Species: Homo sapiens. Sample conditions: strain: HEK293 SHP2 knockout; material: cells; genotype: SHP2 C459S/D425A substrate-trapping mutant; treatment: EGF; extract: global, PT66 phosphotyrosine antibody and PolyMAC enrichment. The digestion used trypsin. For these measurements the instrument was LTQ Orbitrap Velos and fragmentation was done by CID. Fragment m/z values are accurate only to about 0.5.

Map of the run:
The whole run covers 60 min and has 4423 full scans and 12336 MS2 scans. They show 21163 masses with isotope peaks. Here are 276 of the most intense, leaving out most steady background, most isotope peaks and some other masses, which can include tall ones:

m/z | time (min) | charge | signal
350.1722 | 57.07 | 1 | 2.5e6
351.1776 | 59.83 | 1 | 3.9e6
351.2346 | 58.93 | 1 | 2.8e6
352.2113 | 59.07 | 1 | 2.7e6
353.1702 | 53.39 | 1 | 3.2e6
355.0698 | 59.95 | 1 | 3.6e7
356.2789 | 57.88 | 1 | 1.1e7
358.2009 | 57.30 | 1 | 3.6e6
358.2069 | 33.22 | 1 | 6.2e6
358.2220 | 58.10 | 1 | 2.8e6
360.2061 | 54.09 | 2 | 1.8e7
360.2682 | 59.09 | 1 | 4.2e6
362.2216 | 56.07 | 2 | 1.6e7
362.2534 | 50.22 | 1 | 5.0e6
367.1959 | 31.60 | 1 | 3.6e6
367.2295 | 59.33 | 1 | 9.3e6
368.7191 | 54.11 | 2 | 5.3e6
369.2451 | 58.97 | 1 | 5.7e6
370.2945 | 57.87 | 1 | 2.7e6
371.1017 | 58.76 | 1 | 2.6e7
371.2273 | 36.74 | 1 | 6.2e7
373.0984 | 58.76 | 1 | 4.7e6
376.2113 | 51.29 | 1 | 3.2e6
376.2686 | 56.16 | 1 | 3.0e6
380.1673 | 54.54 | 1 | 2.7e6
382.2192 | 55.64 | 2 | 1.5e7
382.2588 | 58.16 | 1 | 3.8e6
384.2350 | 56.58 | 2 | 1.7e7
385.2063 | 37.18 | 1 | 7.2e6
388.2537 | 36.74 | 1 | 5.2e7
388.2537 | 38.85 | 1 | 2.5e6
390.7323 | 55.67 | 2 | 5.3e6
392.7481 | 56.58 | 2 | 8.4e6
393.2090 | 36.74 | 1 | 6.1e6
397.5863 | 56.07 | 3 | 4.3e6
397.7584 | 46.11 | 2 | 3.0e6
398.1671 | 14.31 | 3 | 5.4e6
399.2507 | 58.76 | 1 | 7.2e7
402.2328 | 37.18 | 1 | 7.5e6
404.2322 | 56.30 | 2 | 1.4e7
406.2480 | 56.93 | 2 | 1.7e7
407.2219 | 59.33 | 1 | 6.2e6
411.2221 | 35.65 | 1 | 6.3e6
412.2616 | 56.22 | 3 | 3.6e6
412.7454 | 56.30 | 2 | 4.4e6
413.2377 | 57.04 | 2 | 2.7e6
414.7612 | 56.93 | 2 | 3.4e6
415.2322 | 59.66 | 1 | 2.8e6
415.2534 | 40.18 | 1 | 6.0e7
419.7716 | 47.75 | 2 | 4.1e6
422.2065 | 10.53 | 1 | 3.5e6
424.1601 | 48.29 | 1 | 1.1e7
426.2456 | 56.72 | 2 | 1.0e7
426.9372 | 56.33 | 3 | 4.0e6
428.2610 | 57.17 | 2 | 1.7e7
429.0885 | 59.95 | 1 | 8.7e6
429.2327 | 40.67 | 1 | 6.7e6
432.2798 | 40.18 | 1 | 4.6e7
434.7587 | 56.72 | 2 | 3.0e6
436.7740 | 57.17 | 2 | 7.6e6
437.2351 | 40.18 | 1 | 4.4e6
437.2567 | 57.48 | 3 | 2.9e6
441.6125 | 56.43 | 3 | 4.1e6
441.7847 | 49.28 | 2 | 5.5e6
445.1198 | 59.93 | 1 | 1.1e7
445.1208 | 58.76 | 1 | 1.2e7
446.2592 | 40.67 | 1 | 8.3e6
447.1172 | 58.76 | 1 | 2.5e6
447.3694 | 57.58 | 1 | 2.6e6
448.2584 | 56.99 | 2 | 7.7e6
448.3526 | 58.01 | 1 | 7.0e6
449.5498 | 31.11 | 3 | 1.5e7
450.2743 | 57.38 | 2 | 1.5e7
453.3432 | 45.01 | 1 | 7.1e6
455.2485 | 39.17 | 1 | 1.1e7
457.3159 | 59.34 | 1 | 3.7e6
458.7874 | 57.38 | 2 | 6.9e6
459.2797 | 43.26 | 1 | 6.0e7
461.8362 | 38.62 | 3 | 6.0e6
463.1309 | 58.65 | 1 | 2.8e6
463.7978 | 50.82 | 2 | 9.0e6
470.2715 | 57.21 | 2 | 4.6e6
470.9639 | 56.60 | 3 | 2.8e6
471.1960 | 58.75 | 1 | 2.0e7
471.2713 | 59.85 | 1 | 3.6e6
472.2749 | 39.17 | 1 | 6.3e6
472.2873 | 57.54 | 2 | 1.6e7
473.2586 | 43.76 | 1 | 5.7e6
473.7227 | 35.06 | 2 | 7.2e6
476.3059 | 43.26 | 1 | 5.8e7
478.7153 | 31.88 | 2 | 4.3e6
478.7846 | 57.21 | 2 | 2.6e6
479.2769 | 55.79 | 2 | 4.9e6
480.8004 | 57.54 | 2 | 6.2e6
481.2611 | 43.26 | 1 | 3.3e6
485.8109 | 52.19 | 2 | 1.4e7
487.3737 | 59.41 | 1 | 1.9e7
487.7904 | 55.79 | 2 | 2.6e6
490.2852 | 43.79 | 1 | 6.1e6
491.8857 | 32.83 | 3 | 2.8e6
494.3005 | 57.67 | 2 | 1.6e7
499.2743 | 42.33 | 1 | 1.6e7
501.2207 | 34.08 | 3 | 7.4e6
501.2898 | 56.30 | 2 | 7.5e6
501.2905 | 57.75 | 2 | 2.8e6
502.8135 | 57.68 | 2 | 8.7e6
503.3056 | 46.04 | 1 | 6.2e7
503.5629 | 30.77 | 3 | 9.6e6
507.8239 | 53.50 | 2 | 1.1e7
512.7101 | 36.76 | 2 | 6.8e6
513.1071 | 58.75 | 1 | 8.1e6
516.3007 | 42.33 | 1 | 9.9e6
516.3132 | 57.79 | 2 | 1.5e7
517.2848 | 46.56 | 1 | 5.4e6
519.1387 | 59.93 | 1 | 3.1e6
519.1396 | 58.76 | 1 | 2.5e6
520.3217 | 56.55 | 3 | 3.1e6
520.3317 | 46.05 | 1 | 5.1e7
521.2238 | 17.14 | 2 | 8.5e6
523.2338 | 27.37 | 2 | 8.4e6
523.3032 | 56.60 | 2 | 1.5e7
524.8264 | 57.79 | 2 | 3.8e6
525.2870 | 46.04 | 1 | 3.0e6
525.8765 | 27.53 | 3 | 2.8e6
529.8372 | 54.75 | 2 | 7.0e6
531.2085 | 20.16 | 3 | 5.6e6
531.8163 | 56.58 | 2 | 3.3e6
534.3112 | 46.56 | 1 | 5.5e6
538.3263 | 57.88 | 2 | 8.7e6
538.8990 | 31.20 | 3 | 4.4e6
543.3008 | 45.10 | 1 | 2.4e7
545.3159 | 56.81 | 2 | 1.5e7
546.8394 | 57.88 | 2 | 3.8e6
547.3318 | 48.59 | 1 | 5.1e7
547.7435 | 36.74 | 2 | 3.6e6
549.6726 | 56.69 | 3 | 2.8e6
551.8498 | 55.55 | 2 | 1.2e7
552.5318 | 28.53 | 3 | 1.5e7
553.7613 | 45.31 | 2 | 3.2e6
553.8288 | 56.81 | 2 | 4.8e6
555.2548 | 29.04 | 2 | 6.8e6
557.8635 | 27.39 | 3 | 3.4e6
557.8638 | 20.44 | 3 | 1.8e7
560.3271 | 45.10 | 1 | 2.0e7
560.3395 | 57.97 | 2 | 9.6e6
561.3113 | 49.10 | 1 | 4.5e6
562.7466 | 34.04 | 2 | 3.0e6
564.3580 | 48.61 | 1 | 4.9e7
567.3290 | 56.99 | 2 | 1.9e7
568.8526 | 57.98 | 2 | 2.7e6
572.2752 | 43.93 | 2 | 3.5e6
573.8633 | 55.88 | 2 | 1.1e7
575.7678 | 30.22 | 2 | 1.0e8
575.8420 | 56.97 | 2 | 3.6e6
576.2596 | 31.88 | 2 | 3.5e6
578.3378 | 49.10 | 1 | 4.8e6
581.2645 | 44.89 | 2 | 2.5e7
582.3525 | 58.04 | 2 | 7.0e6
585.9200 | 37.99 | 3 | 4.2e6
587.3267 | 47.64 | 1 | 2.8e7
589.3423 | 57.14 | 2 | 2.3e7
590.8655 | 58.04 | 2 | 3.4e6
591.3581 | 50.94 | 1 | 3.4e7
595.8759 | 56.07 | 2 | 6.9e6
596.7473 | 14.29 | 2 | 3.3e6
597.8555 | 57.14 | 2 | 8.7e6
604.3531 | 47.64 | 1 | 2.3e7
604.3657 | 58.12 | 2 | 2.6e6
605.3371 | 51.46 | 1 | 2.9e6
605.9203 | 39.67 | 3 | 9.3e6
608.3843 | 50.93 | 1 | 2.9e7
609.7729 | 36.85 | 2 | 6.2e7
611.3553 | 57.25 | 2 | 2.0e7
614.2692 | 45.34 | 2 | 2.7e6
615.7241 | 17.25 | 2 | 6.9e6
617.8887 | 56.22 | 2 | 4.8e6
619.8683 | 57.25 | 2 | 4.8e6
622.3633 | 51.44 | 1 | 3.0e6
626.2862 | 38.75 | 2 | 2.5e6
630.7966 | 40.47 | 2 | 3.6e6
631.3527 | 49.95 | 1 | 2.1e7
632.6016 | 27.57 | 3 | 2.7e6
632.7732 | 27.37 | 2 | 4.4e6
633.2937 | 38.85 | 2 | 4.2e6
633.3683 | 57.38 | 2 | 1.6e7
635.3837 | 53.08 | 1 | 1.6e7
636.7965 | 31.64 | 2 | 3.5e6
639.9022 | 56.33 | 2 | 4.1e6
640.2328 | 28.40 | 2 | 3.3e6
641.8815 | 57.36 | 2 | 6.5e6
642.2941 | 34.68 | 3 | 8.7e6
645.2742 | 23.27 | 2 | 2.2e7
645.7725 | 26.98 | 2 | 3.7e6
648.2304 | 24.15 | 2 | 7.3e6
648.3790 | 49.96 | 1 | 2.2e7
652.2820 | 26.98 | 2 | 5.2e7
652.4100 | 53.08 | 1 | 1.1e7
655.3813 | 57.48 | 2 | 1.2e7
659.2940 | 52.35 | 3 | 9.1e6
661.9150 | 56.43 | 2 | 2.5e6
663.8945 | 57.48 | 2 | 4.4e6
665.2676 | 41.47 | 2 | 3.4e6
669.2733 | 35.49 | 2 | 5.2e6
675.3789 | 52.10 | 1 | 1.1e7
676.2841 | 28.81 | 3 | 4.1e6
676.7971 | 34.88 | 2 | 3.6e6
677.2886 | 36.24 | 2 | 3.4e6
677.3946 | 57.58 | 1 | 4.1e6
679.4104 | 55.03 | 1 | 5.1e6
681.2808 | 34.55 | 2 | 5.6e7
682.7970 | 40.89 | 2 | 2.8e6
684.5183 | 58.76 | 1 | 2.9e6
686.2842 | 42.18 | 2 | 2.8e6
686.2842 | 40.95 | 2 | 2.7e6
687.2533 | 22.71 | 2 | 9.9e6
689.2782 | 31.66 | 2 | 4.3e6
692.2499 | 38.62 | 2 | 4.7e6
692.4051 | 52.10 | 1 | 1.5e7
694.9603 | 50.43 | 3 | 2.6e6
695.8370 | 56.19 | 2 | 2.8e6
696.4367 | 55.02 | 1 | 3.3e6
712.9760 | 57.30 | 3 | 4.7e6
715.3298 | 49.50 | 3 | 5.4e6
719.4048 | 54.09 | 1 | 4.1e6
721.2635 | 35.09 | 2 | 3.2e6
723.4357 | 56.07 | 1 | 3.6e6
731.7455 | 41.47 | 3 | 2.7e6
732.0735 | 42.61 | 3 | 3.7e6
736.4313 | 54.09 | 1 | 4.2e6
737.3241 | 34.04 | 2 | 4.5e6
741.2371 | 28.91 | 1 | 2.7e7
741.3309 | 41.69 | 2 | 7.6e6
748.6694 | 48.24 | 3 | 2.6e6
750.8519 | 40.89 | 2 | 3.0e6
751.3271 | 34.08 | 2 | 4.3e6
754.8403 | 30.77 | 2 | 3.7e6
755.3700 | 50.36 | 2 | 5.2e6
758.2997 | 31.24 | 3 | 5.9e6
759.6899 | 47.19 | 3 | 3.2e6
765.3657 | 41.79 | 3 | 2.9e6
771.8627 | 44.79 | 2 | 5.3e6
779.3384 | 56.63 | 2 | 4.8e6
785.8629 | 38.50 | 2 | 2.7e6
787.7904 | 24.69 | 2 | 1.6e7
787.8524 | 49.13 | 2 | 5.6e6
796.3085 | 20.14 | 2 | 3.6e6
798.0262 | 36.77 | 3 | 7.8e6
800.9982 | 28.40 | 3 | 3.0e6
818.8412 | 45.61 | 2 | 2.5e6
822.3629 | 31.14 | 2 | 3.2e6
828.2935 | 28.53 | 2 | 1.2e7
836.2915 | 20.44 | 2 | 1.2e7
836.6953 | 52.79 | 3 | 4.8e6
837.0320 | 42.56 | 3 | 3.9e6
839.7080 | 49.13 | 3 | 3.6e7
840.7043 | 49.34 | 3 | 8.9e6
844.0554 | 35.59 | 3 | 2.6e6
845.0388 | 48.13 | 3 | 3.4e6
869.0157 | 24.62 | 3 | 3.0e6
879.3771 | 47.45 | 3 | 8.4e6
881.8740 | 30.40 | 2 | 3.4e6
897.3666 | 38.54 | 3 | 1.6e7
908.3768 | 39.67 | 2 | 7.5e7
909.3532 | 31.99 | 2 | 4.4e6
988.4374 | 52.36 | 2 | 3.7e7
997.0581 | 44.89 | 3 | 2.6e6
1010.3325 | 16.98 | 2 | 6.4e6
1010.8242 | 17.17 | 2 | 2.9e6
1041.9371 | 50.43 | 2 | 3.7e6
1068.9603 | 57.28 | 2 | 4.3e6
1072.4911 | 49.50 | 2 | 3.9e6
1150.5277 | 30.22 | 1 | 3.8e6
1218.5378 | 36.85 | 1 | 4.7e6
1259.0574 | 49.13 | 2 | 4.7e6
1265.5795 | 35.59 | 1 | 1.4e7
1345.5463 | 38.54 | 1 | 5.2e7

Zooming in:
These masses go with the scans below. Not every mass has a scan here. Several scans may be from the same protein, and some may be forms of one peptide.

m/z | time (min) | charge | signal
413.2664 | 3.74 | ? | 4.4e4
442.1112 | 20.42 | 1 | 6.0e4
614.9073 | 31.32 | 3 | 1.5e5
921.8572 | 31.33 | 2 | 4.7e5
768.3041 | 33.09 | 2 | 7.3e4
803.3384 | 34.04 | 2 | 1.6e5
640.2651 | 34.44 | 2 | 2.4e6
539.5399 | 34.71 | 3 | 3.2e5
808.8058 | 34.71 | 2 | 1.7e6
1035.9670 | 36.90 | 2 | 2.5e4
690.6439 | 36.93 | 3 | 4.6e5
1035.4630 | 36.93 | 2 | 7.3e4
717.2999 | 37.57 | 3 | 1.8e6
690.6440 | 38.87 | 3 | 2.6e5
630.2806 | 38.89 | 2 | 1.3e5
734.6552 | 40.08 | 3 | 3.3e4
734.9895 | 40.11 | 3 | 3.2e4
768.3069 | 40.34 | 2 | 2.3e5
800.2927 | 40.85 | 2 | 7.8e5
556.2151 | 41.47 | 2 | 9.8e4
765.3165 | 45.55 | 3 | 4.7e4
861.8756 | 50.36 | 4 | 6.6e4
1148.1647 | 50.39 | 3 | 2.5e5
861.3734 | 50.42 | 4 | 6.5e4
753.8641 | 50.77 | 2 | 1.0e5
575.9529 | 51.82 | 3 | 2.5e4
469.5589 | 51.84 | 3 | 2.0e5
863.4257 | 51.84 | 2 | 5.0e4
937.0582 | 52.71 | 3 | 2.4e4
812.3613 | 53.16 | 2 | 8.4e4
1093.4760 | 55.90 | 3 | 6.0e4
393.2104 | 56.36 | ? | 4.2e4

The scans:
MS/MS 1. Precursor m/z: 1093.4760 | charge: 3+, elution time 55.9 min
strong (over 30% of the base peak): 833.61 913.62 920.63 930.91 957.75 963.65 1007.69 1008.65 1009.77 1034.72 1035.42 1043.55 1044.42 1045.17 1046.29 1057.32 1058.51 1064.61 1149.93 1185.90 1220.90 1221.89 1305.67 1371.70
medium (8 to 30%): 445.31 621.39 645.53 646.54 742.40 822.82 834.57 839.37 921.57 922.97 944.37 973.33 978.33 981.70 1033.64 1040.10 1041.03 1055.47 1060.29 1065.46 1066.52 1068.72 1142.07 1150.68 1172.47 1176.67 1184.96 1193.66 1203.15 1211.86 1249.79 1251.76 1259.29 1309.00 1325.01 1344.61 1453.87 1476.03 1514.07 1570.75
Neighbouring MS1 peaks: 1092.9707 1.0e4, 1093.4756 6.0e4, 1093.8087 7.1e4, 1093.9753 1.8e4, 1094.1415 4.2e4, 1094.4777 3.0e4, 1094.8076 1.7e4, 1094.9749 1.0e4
Best match: FAGYVTSIAATELEDDDDDY[+79.9663]SSSTSLLGQK (0.85)
Annotation:
445.31 → y4
621.39 → b6-H2O
645.53 → y6
833.61 → y8
839.37 → b8
913.62 → y16²⁺
920.63 → y9
921.57 → y9 iso1
957.75 → b18²⁺
963.65 → b10-H2O
978.33 → y17²⁺
981.70 → b10
1007.69 → y10
1008.65 → y10 iso1
1034.72 → y18²⁺
1064.61 → b11-H2O
1065.46 → b11-H2O iso1
1149.93 → y20²⁺
1184.96 → y21²⁺
1193.66 → b12-H2O
1211.86 → b12 or y22-H2O²⁺
1220.90 → y22²⁺
1453.87 → b14

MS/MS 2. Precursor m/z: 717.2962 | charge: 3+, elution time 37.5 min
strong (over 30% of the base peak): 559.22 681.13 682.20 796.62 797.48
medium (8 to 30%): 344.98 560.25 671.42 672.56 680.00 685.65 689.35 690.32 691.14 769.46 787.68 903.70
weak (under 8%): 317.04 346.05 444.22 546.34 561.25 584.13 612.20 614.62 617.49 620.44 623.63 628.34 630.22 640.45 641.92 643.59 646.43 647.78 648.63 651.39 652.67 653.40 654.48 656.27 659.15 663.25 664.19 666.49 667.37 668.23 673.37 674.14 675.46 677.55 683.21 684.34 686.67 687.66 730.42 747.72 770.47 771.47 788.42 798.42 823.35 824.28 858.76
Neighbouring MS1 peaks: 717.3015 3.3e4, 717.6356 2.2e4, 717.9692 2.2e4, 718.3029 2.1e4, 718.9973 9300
Best match: TY[+79.9663]VDPHTY[+79.9663]EDPNQAVLK (0.75)
Annotation:
344.98 → b2
444.22 → b3
559.22 → b4
560.25 → b4 iso1
656.27 → b5
769.46 → y7
796.62 → y13²⁺
903.70 → y15²⁺

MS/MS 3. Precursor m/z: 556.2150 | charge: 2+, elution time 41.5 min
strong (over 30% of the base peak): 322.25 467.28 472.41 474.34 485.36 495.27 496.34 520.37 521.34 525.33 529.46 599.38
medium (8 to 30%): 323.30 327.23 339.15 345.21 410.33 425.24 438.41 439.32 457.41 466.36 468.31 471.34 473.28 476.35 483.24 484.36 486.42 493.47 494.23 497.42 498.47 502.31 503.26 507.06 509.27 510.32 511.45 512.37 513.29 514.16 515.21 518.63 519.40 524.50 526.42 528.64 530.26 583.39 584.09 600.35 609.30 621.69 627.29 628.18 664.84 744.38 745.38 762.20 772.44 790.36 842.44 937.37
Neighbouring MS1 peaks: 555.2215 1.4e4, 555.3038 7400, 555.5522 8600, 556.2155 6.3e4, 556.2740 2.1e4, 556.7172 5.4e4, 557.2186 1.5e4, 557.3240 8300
Best match: [-17.0265]-QGTY[+79.9663]GGYFR (0.95)
Annotation:
322.25 → y2
467.28 → y3-H2O
472.41 → y7²⁺
485.36 → y3
486.42 → y3 iso1
495.27 → b4-H2O
496.34 → b4-H2O iso1
513.29 → b4
514.16 → b4 iso1
599.38 → y5
600.35 → y5 iso1
609.30 → b6-H2O
627.29 → b6
628.18 → b6 iso1
790.36 → b7
842.44 → y6
937.37 → b8

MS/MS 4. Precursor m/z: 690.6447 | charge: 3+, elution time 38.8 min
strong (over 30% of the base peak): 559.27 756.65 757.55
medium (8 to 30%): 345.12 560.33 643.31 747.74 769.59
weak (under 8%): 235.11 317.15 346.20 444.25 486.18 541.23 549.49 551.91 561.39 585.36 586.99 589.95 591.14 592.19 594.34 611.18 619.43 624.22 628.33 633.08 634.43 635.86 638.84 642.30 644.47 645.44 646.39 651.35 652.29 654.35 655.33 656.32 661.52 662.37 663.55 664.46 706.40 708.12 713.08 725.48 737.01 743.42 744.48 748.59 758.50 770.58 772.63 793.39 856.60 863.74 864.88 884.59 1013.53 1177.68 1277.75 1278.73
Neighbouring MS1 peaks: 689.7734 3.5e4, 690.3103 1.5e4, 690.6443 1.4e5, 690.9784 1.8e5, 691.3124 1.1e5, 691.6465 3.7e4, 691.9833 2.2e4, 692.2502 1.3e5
Best match: TY[+79.9663]VDPHTYEDPNQAVLK (0.98)
Annotation:
317.15 → a2
345.12 → b2
444.25 → b3
541.23 → b4-H2O
559.27 → b4
560.33 → b4 iso1
708.12 → y12²⁺
747.74 → y13-H2O²⁺ or b12-H2O²⁺
756.65 → y13²⁺
769.59 → y7
770.58 → y7 iso1
793.39 → b6
863.74 → y15²⁺
884.59 → y8
1013.53 → y9
1277.75 → y11

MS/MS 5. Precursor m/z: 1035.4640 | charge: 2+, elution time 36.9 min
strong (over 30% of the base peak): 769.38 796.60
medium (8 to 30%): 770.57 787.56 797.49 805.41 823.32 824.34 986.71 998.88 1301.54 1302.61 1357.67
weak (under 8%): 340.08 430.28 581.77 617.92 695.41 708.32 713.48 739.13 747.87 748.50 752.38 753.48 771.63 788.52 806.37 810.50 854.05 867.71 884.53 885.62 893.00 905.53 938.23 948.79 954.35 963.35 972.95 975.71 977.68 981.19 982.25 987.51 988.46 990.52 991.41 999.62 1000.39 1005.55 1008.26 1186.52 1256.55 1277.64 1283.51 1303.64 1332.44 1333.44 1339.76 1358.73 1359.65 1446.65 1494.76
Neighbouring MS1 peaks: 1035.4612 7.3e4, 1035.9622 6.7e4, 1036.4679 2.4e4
Best match: TYVDPHTY[+79.9663]EDPNQAVLK (0.99)
Annotation:
430.28 → y4
695.41 → b6-H2O
713.48 → b6
752.38 → y7-NH3
769.38 → y7
770.57 → y7 iso1
787.56 → y13-H2O²⁺
796.60 → y13²⁺
854.05 → y14²⁺
884.53 → y8
1186.52 → b9
1256.55 → y10
1283.51 → b10-H2O
1301.54 → b10
1302.61 → b10 iso1
1339.76 → y11-H2O
1357.67 → y11
1358.73 → y11 iso1

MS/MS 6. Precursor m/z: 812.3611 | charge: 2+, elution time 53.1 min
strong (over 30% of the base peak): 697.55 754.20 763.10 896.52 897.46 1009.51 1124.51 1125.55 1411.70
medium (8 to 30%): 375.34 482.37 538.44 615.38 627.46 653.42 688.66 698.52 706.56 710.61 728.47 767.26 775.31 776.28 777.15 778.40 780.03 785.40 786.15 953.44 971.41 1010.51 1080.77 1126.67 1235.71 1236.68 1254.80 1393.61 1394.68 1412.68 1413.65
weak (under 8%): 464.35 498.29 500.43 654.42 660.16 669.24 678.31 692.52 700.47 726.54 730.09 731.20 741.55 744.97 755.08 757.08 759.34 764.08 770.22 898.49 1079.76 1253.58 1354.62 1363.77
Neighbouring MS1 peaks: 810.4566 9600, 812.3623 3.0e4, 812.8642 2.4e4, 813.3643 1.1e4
Best match: VLGTEDLY[+79.9663]DYIDK (0.99)
Annotation:
375.34 → y3
482.37 → b5-H2O
500.43 → b5
538.44 → y4
615.38 → b6
627.46 → y9²⁺
653.42 → y5
654.42 → y5 iso1
697.55 → y11-H2O²⁺
700.47 → a7
706.56 → y11²⁺
728.47 → b7
763.10 → y12²⁺
896.52 → y6
897.46 → y6 iso1
953.44 → b8-H2O
971.41 → b8
1009.51 → y7
1010.51 → y7 iso1
1124.51 → y8
1125.55 → y8 iso1
1253.58 → y9
1354.62 → y10
1393.61 → y11-H2O
1411.70 → y11
1412.68 → y11 iso1

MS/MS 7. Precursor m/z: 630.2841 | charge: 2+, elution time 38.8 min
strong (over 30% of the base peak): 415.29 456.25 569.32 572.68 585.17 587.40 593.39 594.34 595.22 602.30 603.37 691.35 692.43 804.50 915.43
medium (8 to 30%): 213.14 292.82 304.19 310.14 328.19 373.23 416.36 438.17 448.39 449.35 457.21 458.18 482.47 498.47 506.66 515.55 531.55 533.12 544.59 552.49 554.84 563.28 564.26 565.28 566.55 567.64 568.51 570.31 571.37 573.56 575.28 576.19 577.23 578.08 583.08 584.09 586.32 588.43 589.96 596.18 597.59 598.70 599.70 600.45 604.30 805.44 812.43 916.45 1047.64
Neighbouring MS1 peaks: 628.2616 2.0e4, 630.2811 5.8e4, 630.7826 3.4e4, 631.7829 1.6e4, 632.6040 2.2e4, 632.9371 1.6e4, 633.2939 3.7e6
Best match: DPDQLY[+79.9663]STLK (0.95)
Annotation:
213.14 → b2
310.14 → b3-H2O
328.19 → b3
438.17 → b4-H2O
448.39 → y4
456.25 → b4
569.32 → b5
691.35 → y5
692.43 → y5 iso1
804.50 → y6
805.44 → y6 iso1
812.43 → b6
1047.64 → y8

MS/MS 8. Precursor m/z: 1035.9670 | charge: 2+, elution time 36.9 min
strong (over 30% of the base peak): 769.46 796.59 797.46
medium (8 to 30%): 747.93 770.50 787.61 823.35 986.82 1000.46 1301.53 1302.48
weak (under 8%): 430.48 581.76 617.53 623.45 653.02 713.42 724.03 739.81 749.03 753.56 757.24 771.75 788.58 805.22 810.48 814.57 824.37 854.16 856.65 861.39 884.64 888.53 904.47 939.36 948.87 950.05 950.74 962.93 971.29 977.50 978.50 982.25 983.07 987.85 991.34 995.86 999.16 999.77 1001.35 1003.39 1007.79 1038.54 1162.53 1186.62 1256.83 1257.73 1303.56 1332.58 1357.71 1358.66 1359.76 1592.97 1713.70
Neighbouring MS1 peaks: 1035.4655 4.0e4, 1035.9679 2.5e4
Best match: TYVDPHTY[+79.9663]EDPNQAVLK selected as M+1 (0.85) or TYVDPHTY[+79.9663]EDPN[+0.9840]QAVLK (0.10)
Annotation for the first candidate:
430.48 → y4
713.42 → b6
747.93 → y12²⁺
769.46 → y7
770.50 → y7 iso1
787.61 → y13-H2O²⁺
796.59 → y13²⁺
814.57 → b7
854.16 → y14²⁺
884.64 → y8
1186.62 → b9
1301.53 → b10
1302.48 → b10 iso1
1357.71 → y11
1358.66 → y11 iso1

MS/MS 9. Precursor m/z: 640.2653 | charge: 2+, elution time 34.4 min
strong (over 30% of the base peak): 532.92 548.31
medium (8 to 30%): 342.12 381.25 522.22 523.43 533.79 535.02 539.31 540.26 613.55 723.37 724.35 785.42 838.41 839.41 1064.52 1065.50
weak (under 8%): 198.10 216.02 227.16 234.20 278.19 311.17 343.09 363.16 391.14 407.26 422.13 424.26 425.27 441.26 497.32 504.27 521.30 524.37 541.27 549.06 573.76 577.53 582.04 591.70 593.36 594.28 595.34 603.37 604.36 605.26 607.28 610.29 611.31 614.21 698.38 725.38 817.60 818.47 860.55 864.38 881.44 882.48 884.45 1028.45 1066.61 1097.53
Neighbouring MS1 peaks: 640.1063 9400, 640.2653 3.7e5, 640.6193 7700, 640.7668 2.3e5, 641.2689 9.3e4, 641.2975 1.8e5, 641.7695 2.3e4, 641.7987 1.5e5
Best match: QSPEDVY[+79.9663]FSK (0.98)
Annotation:
198.10 → b2-H2O
234.20 → y2
363.16 → y3-H2O
381.25 → y3
424.26 → b4-H2O
425.27 → b4-NH3
532.92 → y8²⁺
539.31 → b5-H2O
540.26 → b5-NH3
541.27 → b5-NH3 iso1
607.28 → y4-NH3
723.37 → y5
724.35 → y5 iso1
838.41 → y6
839.41 → y6 iso1
881.44 → b7-H2O
1028.45 → b8-H2O
1064.52 → y8
1065.50 → y8 iso1

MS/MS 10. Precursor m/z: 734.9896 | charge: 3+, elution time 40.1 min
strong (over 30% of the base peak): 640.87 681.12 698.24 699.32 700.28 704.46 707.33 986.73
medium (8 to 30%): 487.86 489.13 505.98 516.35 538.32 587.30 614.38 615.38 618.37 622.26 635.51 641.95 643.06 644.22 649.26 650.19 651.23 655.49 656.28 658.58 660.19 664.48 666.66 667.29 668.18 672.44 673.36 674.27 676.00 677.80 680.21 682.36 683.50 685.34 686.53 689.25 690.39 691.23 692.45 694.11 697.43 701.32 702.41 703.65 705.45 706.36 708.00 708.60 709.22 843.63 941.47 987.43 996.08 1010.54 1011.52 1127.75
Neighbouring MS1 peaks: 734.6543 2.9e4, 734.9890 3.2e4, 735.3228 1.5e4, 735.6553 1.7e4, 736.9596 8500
Best match: LVGMDPEQASVTNQNEY[+79.9663]AR selected as M+1 (0.40)
Annotation:
489.13 → y3
516.35 → b5
618.37 → y4
941.47 → b9

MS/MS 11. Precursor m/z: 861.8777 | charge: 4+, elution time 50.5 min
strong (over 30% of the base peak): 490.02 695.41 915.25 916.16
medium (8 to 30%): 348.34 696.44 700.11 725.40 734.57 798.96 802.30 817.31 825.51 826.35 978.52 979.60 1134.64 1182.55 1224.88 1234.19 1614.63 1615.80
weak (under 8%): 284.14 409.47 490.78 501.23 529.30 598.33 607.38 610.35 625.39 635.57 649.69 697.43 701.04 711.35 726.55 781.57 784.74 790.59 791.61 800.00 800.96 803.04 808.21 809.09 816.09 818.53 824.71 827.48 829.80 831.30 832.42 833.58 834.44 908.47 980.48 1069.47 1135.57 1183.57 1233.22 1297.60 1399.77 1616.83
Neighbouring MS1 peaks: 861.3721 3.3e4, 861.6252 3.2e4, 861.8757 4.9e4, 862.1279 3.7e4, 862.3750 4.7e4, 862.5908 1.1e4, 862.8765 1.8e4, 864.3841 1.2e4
Best match: DPDSNPY[+79.9663]SLLDTSEPEPPVDSEPGEPPPASAR selected as M+2 (0.85)
Annotation:
348.34 → y7²⁺
490.02 → y10²⁺
529.30 → b5
598.33 → y6
695.41 → y7
696.44 → y7 iso1
700.11 → b12²⁺
802.30 → y16²⁺
915.25 → y18²⁺
978.52 → y10
1069.47 → b9
1182.55 → b10
1183.57 → b10 iso1
1233.22 → b22²⁺
1297.60 → b11
1614.63 → b14

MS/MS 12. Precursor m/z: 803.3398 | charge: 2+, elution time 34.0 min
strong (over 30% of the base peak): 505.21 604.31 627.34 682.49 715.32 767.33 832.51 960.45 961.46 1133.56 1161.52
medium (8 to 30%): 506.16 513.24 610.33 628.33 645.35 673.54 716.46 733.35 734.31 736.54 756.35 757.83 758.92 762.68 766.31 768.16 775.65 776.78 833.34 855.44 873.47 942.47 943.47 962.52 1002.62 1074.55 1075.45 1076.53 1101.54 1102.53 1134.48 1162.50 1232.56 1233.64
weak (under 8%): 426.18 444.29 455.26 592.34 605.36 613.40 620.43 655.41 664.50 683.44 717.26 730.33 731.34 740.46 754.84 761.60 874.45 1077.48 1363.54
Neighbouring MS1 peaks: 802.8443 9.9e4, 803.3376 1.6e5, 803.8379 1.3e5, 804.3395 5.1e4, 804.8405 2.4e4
Best match: EITEGDEVEVY[+79.9663]SR (0.75) or EITEGDEVEVYS[+79.9663]R (0.25)
Annotation for the first candidate:
455.26 → b4-H2O
505.21 → y3
506.16 → y3 iso1
604.31 → y4
605.36 → y4 iso1
627.34 → b6-H2O
628.33 → b6-H2O iso1
645.35 → b6
682.49 → y11²⁺
715.32 → y5-H2O
716.46 → y5-H2O iso1
733.35 → y5
734.31 → y5 iso1
756.35 → b7-H2O
832.51 → y6
833.34 → y6 iso1
855.44 → b8-H2O
873.47 → b8
874.45 → b8 iso1
943.47 → y7-H2O
961.46 → y7
962.52 → y7 iso1
1002.62 → b9
1076.53 → y8
1077.48 → y8 iso1
1101.54 → b10
1133.56 → y9
1134.48 → y9 iso1
1363.54 → y11

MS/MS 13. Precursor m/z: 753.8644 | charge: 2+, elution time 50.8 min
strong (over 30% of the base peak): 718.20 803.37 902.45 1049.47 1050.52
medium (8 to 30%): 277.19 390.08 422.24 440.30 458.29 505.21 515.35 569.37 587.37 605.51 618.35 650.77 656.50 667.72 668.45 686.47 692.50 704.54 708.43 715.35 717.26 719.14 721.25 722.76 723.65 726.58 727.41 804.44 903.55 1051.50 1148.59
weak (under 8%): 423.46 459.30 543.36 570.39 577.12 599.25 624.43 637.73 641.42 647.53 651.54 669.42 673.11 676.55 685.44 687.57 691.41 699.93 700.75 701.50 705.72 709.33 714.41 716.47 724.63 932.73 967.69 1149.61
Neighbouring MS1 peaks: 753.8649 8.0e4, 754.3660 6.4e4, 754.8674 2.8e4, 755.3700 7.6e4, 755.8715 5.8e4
Best match: LGSTVFVANLDY[+79.9663]K (0.99)
Annotation:
390.08 → y2
440.30 → b5-H2O
458.29 → b5
459.30 → b5 iso1
505.21 → y3
587.37 → b6-H2O
618.35 → y4
686.47 → b7-H2O
687.57 → b7-H2O iso1
704.54 → b7
705.72 → b7 iso1
714.41 → y5-H2O
715.35 → y5-NH3
716.47 → y5-NH3 iso1
803.37 → y6
804.44 → y6 iso1
902.45 → y7
903.55 → y7 iso1
1049.47 → y8
1050.52 → y8 iso1
1148.59 → y9
1149.61 → y9 iso1

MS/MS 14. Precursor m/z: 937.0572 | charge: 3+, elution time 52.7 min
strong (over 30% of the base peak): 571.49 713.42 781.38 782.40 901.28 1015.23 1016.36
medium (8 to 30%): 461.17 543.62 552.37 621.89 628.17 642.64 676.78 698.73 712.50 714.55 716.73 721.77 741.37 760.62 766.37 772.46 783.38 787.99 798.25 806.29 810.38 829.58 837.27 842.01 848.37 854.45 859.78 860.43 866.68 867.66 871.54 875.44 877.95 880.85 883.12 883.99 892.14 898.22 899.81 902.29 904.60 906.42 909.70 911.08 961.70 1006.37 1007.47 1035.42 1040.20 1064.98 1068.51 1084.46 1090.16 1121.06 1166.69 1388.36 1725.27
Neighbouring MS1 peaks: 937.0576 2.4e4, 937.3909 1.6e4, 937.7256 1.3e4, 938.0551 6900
Best match: NLDPDPEPPS[+79.9663]PDS[+79.9663]PTETFAAPAEVR (0.80)
Annotation:
571.49 → y5
712.50 → b13-H3PO4²⁺
713.42 → y7
714.55 → y7 iso1
781.38 → b7
782.40 → b7 iso1
904.60 → precursor-H3PO4³⁺
961.70 → y9
1015.23 → y18²⁺
1035.42 → b19-H3PO4²⁺
1084.46 → b19²⁺

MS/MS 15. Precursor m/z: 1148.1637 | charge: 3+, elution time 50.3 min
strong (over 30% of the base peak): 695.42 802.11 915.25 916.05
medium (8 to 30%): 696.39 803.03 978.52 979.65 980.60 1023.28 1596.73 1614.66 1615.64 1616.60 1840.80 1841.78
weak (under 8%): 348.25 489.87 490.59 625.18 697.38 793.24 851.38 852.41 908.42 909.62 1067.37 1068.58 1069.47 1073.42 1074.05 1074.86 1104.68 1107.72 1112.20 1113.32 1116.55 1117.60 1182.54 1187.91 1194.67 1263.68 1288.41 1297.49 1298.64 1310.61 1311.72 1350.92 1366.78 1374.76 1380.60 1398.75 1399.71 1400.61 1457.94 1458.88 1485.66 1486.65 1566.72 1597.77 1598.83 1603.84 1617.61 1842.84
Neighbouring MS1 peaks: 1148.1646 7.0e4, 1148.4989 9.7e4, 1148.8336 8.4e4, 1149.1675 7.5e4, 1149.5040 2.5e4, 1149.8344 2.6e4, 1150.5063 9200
Best match: DPDSNPY[+79.9663]SLLDTSEPEPPVDSEPGEPPPASAR (0.85)
Annotation:
348.25 → y7²⁺
489.87 → y10²⁺
695.42 → y7
696.39 → y7 iso1
802.11 → y16²⁺
851.38 → b7-H2O
915.25 → y18²⁺
978.52 → y10
979.65 → y19²⁺
1023.28 → y20²⁺
1107.72 → y11
1182.54 → b10
1194.67 → y12
1297.49 → b11
1298.64 → b11 iso1
1374.76 → b25²⁺
1380.60 → b12-H2O
1457.94 → y27²⁺
1485.66 → b13
1486.65 → b13 iso1
1596.73 → b14-H2O
1597.77 → b14-H2O iso1
1614.66 → b14
1615.64 → b14 iso1
1840.80 → b16
1841.78 → b16 iso1

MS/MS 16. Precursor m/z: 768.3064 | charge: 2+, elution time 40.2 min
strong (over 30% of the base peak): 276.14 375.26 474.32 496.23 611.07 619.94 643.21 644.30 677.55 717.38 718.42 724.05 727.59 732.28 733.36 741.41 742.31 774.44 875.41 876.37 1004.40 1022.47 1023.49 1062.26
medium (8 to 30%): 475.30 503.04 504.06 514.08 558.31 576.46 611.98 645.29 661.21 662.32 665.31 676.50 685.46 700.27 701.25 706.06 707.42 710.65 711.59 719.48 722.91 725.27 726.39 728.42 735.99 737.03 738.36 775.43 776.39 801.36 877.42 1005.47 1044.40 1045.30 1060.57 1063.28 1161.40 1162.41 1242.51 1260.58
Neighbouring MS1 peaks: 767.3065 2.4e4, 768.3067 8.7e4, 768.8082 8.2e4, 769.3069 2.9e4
Best match: [-17.0265]-QADSEM[+15.9949]TGY[+79.9663]VVTR (0.98)
Annotation:
276.14 → y2
375.26 → y3
474.32 → y4
475.30 → y4 iso1
496.23 → b5-H2O
514.08 → b5
576.46 → y9²⁺
619.94 → y10²⁺
643.21 → b6-H2O
661.21 → b6
677.55 → y11²⁺
700.27 → y5-NH3
717.38 → y5
774.44 → y6
775.43 → y6 iso1
801.36 → b8-H2O
875.41 → y7
876.37 → y7 iso1
1022.47 → y8
1023.49 → y8 iso1
1044.40 → b9-H2O
1062.26 → b9
1063.28 → b9 iso1
1161.40 → b10
1162.41 → b10 iso1
1242.51 → b11-H2O
1260.58 → b11

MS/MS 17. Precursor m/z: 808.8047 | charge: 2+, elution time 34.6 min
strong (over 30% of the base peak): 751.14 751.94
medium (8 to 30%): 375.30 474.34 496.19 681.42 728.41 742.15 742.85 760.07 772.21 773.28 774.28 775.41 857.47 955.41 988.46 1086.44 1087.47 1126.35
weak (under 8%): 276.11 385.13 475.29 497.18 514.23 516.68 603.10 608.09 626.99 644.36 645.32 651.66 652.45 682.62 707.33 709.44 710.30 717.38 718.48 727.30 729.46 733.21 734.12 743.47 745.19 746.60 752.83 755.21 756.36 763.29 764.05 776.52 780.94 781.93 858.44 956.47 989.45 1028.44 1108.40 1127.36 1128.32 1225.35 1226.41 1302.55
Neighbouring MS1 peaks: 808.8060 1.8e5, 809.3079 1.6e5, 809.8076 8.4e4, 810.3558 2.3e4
Relative to scan 16, this peptide measures about 81.00 Da heavier. Shared peaks include scan 16's y2, y3, y4, y5 and y6.
Best match: QADSEMT[+79.9663]GY[+79.9663]VVTR (0.99)
Annotation:
276.11 → y2
375.30 → y3
385.13 → b4-NH3
474.34 → y4
475.29 → y4 iso1
514.23 → b5-NH3
644.36 → b6-H2O
645.32 → b6-NH3
709.44 → y11²⁺
717.38 → y5
718.48 → y5 iso1
760.07 → precursor-H3PO4²⁺
774.28 → y6
775.41 → y6 iso1
857.47 → y7-H3PO4
858.44 → y7-H3PO4 iso1
955.41 → y7
956.47 → y7 iso1
988.46 → y8-H3PO4
989.45 → y8-H3PO4 iso1
1086.44 → y8
1087.47 → y8 iso1
1126.35 → b9-NH3
1127.36 → b9-NH3 iso1
1225.35 → b10-NH3
1226.41 → b10-NH3 iso1
1302.55 → y10

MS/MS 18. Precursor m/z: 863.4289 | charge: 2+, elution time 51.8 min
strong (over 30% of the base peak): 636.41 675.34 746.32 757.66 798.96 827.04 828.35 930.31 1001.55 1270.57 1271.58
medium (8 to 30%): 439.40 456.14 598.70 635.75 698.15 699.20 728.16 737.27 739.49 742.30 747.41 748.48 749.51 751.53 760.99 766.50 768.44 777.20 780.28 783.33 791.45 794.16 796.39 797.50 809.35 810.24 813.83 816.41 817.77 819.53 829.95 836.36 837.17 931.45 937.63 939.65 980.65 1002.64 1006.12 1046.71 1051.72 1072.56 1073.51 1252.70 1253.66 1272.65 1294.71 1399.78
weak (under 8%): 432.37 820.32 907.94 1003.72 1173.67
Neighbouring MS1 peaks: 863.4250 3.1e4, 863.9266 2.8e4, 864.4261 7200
Best match: VINEPTAAALAY[+79.9663]GLDK (0.99)
Annotation:
432.37 → y4
456.14 → b4
635.75 → y12²⁺
675.34 → y5
746.32 → y6
747.41 → y6 iso1
757.66 → y14²⁺
768.44 → a8
796.39 → b8
930.31 → y8
931.45 → y8 iso1
980.65 → b10
1001.55 → y9
1002.64 → y9 iso1
1051.72 → b11
1072.56 → y10
1073.51 → y10 iso1
1173.67 → y11
1270.57 → y12
1271.58 → y12 iso1
1294.71 → b12
1399.78 → y13

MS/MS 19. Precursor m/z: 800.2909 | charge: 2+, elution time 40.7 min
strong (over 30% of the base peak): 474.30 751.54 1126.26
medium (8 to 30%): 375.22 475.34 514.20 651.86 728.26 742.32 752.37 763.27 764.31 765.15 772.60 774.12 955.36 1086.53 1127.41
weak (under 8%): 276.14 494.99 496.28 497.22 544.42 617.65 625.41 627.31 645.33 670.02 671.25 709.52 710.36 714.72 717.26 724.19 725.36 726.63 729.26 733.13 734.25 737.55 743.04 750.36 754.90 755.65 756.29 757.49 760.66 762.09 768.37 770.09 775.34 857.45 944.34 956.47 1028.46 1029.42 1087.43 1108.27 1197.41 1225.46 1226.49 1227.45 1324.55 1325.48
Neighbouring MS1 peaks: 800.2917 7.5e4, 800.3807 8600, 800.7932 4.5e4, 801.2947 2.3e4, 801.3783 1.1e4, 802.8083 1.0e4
Relative to scan 17, this peptide measures about 17.03 Da lighter. Shared peaks include that scan's y2, y3, y4, y5, y7 and y8.
Best match: [-17.0265]-QADSEMT[+79.9663]GY[+79.9663]VVTR (0.99)
Annotation:
276.14 → y2
375.22 → y3
474.30 → y4
475.34 → y4 iso1
496.28 → b5-H2O
514.20 → b5
627.31 → b6-H2O
645.33 → b6
651.86 → y10²⁺
717.26 → y5
728.26 → b7-H3PO4
729.26 → b7-H3PO4 iso1
751.54 → precursor-H3PO4²⁺
756.29 → y6-H2O
857.45 → y7-H3PO4
955.36 → y7
956.47 → y7 iso1
1086.53 → y8
1087.43 → y8 iso1
1108.27 → b9-H2O
1126.26 → b9
1225.46 → b10
1226.49 → b11-H3PO4
1227.45 → b11-H3PO4 iso1
1324.55 → b11
1325.48 → b11 iso1

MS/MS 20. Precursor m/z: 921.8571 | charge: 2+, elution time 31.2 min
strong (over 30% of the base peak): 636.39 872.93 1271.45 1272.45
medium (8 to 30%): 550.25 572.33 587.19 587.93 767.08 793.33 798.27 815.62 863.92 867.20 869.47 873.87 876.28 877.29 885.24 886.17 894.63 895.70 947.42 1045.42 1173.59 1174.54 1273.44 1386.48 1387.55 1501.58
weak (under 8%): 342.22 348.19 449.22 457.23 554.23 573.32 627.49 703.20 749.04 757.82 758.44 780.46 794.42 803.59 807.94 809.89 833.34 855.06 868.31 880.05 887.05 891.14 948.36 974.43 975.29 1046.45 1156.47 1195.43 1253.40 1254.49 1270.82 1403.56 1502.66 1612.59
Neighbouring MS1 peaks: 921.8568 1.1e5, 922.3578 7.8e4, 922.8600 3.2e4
Best match: VLEDDPEAT[+79.9663]Y[+79.9663]TTSGGK (0.85)
Annotation:
342.22 → b3
348.19 → y4
449.22 → y5
457.23 → b4
550.25 → y6
554.23 → b5-H2O
572.33 → b5
573.32 → b5 iso1
587.93 → y10²⁺
636.39 → y11²⁺
767.08 → y14-H3PO4²⁺
780.46 → b7-H2O
793.33 → y7
794.42 → y7 iso1
798.27 → b7
869.47 → b8
872.93 → precursor-H3PO4²⁺
876.28 → y8-H3PO4
947.42 → y9-H3PO4
948.36 → y9-H3PO4 iso1
974.43 → y8
975.29 → y8 iso1
1045.42 → y9
1046.45 → y9 iso1
1156.47 → y10-H2O
1173.59 → y11-H3PO4
1195.43 → b10-H3PO4
1271.45 → y11
1272.45 → y11 iso1
1386.48 → y12
1387.55 → y12 iso1
1403.56 → y13-H3PO4
1501.58 → y13
1502.66 → y13 iso1
1612.59 → y14-H2O

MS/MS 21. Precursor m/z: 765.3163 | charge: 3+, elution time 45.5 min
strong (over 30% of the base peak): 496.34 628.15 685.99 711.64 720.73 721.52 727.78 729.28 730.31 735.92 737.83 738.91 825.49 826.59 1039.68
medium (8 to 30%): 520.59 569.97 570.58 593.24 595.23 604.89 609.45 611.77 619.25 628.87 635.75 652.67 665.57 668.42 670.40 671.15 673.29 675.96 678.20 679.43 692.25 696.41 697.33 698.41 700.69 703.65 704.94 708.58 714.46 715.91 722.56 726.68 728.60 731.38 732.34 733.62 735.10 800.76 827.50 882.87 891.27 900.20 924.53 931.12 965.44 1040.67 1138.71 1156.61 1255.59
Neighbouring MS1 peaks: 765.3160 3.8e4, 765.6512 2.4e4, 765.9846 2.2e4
Best match: GQES[+79.9663]SSDQEQVDVESIDFSK (0.30) or GQESS[+79.9663]SDQEQVDVESIDFSK (0.30) or GQESSS[+79.9663]DQEQVDVESIDFSK (0.25)
Annotation for the first candidate:
496.34 → y4
569.97 → y10²⁺ or b10-H2O²⁺
609.45 → y5
628.15 → b11²⁺
673.29 → b7-H3PO4
685.99 → b12²⁺
696.41 → y6
697.33 → y6 iso1
698.41 → y12²⁺
825.49 → y7
826.59 → y7 iso1
900.20 → b16²⁺
924.53 → y8
1039.68 → y9
1040.67 → y9 iso1
1138.71 → y10
1255.59 → b11

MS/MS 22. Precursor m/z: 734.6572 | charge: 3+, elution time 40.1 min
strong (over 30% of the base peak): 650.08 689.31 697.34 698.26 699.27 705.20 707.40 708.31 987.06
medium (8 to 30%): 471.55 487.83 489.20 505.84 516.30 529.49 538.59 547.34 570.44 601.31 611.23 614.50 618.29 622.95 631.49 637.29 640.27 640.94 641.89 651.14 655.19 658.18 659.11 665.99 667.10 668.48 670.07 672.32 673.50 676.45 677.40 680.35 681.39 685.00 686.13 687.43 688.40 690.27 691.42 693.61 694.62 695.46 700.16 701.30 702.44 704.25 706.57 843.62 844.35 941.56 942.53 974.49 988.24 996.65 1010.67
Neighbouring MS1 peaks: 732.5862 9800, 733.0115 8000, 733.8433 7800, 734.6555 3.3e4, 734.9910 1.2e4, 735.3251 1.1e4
Best match: LVGMDPEQASVTNQNEY[+79.9663]AR (0.90)
Annotation:
489.20 → y3
516.30 → b5
618.29 → y4
631.49 → y10²⁺
667.10 → y11²⁺
941.56 → b9
974.49 → y7

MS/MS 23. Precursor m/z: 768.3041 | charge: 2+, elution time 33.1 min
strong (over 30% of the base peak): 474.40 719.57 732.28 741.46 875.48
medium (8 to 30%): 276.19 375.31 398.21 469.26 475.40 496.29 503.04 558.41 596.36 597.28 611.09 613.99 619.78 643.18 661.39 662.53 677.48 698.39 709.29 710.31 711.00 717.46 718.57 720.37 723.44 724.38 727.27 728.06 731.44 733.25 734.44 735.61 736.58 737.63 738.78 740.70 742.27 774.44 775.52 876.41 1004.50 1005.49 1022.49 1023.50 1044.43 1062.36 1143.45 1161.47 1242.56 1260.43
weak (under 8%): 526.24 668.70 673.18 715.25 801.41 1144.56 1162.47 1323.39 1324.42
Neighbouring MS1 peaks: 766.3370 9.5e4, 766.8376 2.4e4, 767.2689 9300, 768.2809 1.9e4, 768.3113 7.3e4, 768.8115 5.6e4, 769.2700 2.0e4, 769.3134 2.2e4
Same precursor as scan 16, but 7 min earlier. Recurring here: scan 16's y3, y4, y5, y6, y7, y8, y10²⁺ and y11²⁺.
Best match: [-17.0265]-QADSEM[+15.9949]TGY[+79.9663]VVTR (0.99)
Annotation:
276.19 → y2
375.31 → y3
474.40 → y4
475.40 → y4 iso1
496.29 → b5-H2O
619.78 → y10²⁺
643.18 → b6-H2O
661.39 → b6
677.48 → y11²⁺
717.46 → y5
774.44 → y6
775.52 → y6 iso1
801.41 → b8-H2O
875.48 → y7
876.41 → y7 iso1
1004.50 → y8-H2O
1022.49 → y8
1023.50 → y8 iso1
1044.43 → b9-H2O
1062.36 → b9
1143.45 → b10-H2O
1161.47 → b10
1162.47 → b10 iso1
1242.56 → b11-H2O
1260.43 → b11

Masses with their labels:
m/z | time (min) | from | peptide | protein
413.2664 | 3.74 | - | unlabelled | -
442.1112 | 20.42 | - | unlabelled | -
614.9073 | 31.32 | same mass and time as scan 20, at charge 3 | VLEDDPEAT[+79.9663]Y[+79.9663]TTSGGK | EPHA2
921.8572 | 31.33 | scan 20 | VLEDDPEAT[+79.9663]Y[+79.9663]TTSGGK | EPHA2
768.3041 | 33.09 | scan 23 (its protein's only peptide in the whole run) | [-17.0265]-QADSEM[+15.9949]TGY[+79.9663]VVTR | MAPK12 (rests on one peptide)
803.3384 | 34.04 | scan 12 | EITEGDEVEVY[+79.9663]SR (site uncertain) | FXR2
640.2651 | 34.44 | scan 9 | QSPEDVY[+79.9663]FSK | EPHA2
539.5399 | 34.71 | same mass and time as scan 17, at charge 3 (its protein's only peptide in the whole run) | QADSEMT[+79.9663]GY[+79.9663]VVTR | MAPK12 (rests on one peptide)
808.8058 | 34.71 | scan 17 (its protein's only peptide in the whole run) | QADSEMT[+79.9663]GY[+79.9663]VVTR | MAPK12 (rests on one peptide)
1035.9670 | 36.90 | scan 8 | TYVDPHTY[+79.9663]EDPNQAVLK selected as M+1 | EPHA2
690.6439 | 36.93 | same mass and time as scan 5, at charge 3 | TYVDPHTY[+79.9663]EDPNQAVLK | EPHA2
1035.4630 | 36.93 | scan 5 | TYVDPHTY[+79.9663]EDPNQAVLK | EPHA2
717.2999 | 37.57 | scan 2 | TY[+79.9663]VDPHTY[+79.9663]EDPNQAVLK (uncertain) | EPHA2, if the peptide is right
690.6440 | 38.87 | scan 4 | TY[+79.9663]VDPHTYEDPNQAVLK | EPHA2
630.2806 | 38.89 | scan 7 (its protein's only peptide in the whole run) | DPDQLY[+79.9663]STLK | KAT2B (rests on one peptide)
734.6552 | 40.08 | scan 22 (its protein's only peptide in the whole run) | LVGMDPEQASVTNQNEY[+79.9663]AR | ZDHHC20 (rests on one peptide)
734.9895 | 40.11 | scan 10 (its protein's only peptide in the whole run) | LVGMDPEQASVTNQNEY[+79.9663]AR selected as M+1 (only a guess) | ZDHHC20, if the peptide is right (rests on one peptide)
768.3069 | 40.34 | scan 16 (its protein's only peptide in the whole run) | [-17.0265]-QADSEM[+15.9949]TGY[+79.9663]VVTR | MAPK12 (rests on one peptide)
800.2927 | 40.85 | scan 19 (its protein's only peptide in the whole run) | [-17.0265]-QADSEMT[+79.9663]GY[+79.9663]VVTR | MAPK12 (rests on one peptide)
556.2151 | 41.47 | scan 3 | [-17.0265]-QGTY[+79.9663]GGYFR | EIF3CL (or a close relative)
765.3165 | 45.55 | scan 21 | GQES[+79.9663]SSDQEQVDVESIDFSK (site uncertain) | CHAMP1
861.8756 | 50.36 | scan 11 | DPDSNPY[+79.9663]SLLDTSEPEPPVDSEPGEPPPASAR selected as M+2 | FXR2
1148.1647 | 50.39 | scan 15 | DPDSNPY[+79.9663]SLLDTSEPEPPVDSEPGEPPPASAR | FXR2
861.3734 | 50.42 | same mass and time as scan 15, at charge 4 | DPDSNPY[+79.9663]SLLDTSEPEPPVDSEPGEPPPASAR | FXR2
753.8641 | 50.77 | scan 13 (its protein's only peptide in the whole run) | LGSTVFVANLDY[+79.9663]K | HNRNPM (rests on one peptide)
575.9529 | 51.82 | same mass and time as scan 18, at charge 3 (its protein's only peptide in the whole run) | VINEPTAAALAY[+79.9663]GLDK | HSPA9 (rests on one peptide)
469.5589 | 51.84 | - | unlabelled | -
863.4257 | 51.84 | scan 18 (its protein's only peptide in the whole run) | VINEPTAAALAY[+79.9663]GLDK | HSPA9 (rests on one peptide)
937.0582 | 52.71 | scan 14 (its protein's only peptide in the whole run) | NLDPDPEPPS[+79.9663]PDS[+79.9663]PTETFAAPAEVR (uncertain) | SPINDOC, if the peptide is right (rests on one peptide)
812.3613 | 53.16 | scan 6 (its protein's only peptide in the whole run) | VLGTEDLY[+79.9663]DYIDK | CSNK2A1 (rests on one peptide)
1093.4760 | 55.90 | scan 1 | FAGYVTSIAATELEDDDDDY[+79.9663]SSSTSLLGQK | SF3B1
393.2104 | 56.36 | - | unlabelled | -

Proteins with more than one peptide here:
- Scans 4, 5, 8, 9 and 20: 3 peptides of Ephrin type-A receptor 2 (EPHA2, P29317). These scans cover residues 569-578, 587-603 and 763-778 of its 976 residues. Scan 2 may belong here too.
- Scans 11, 12 and 15: 2 peptides of RNA-binding protein FXR2 (FXR2, P51116). These scans cover residues 68-80 and 513-544 of its 673 residues.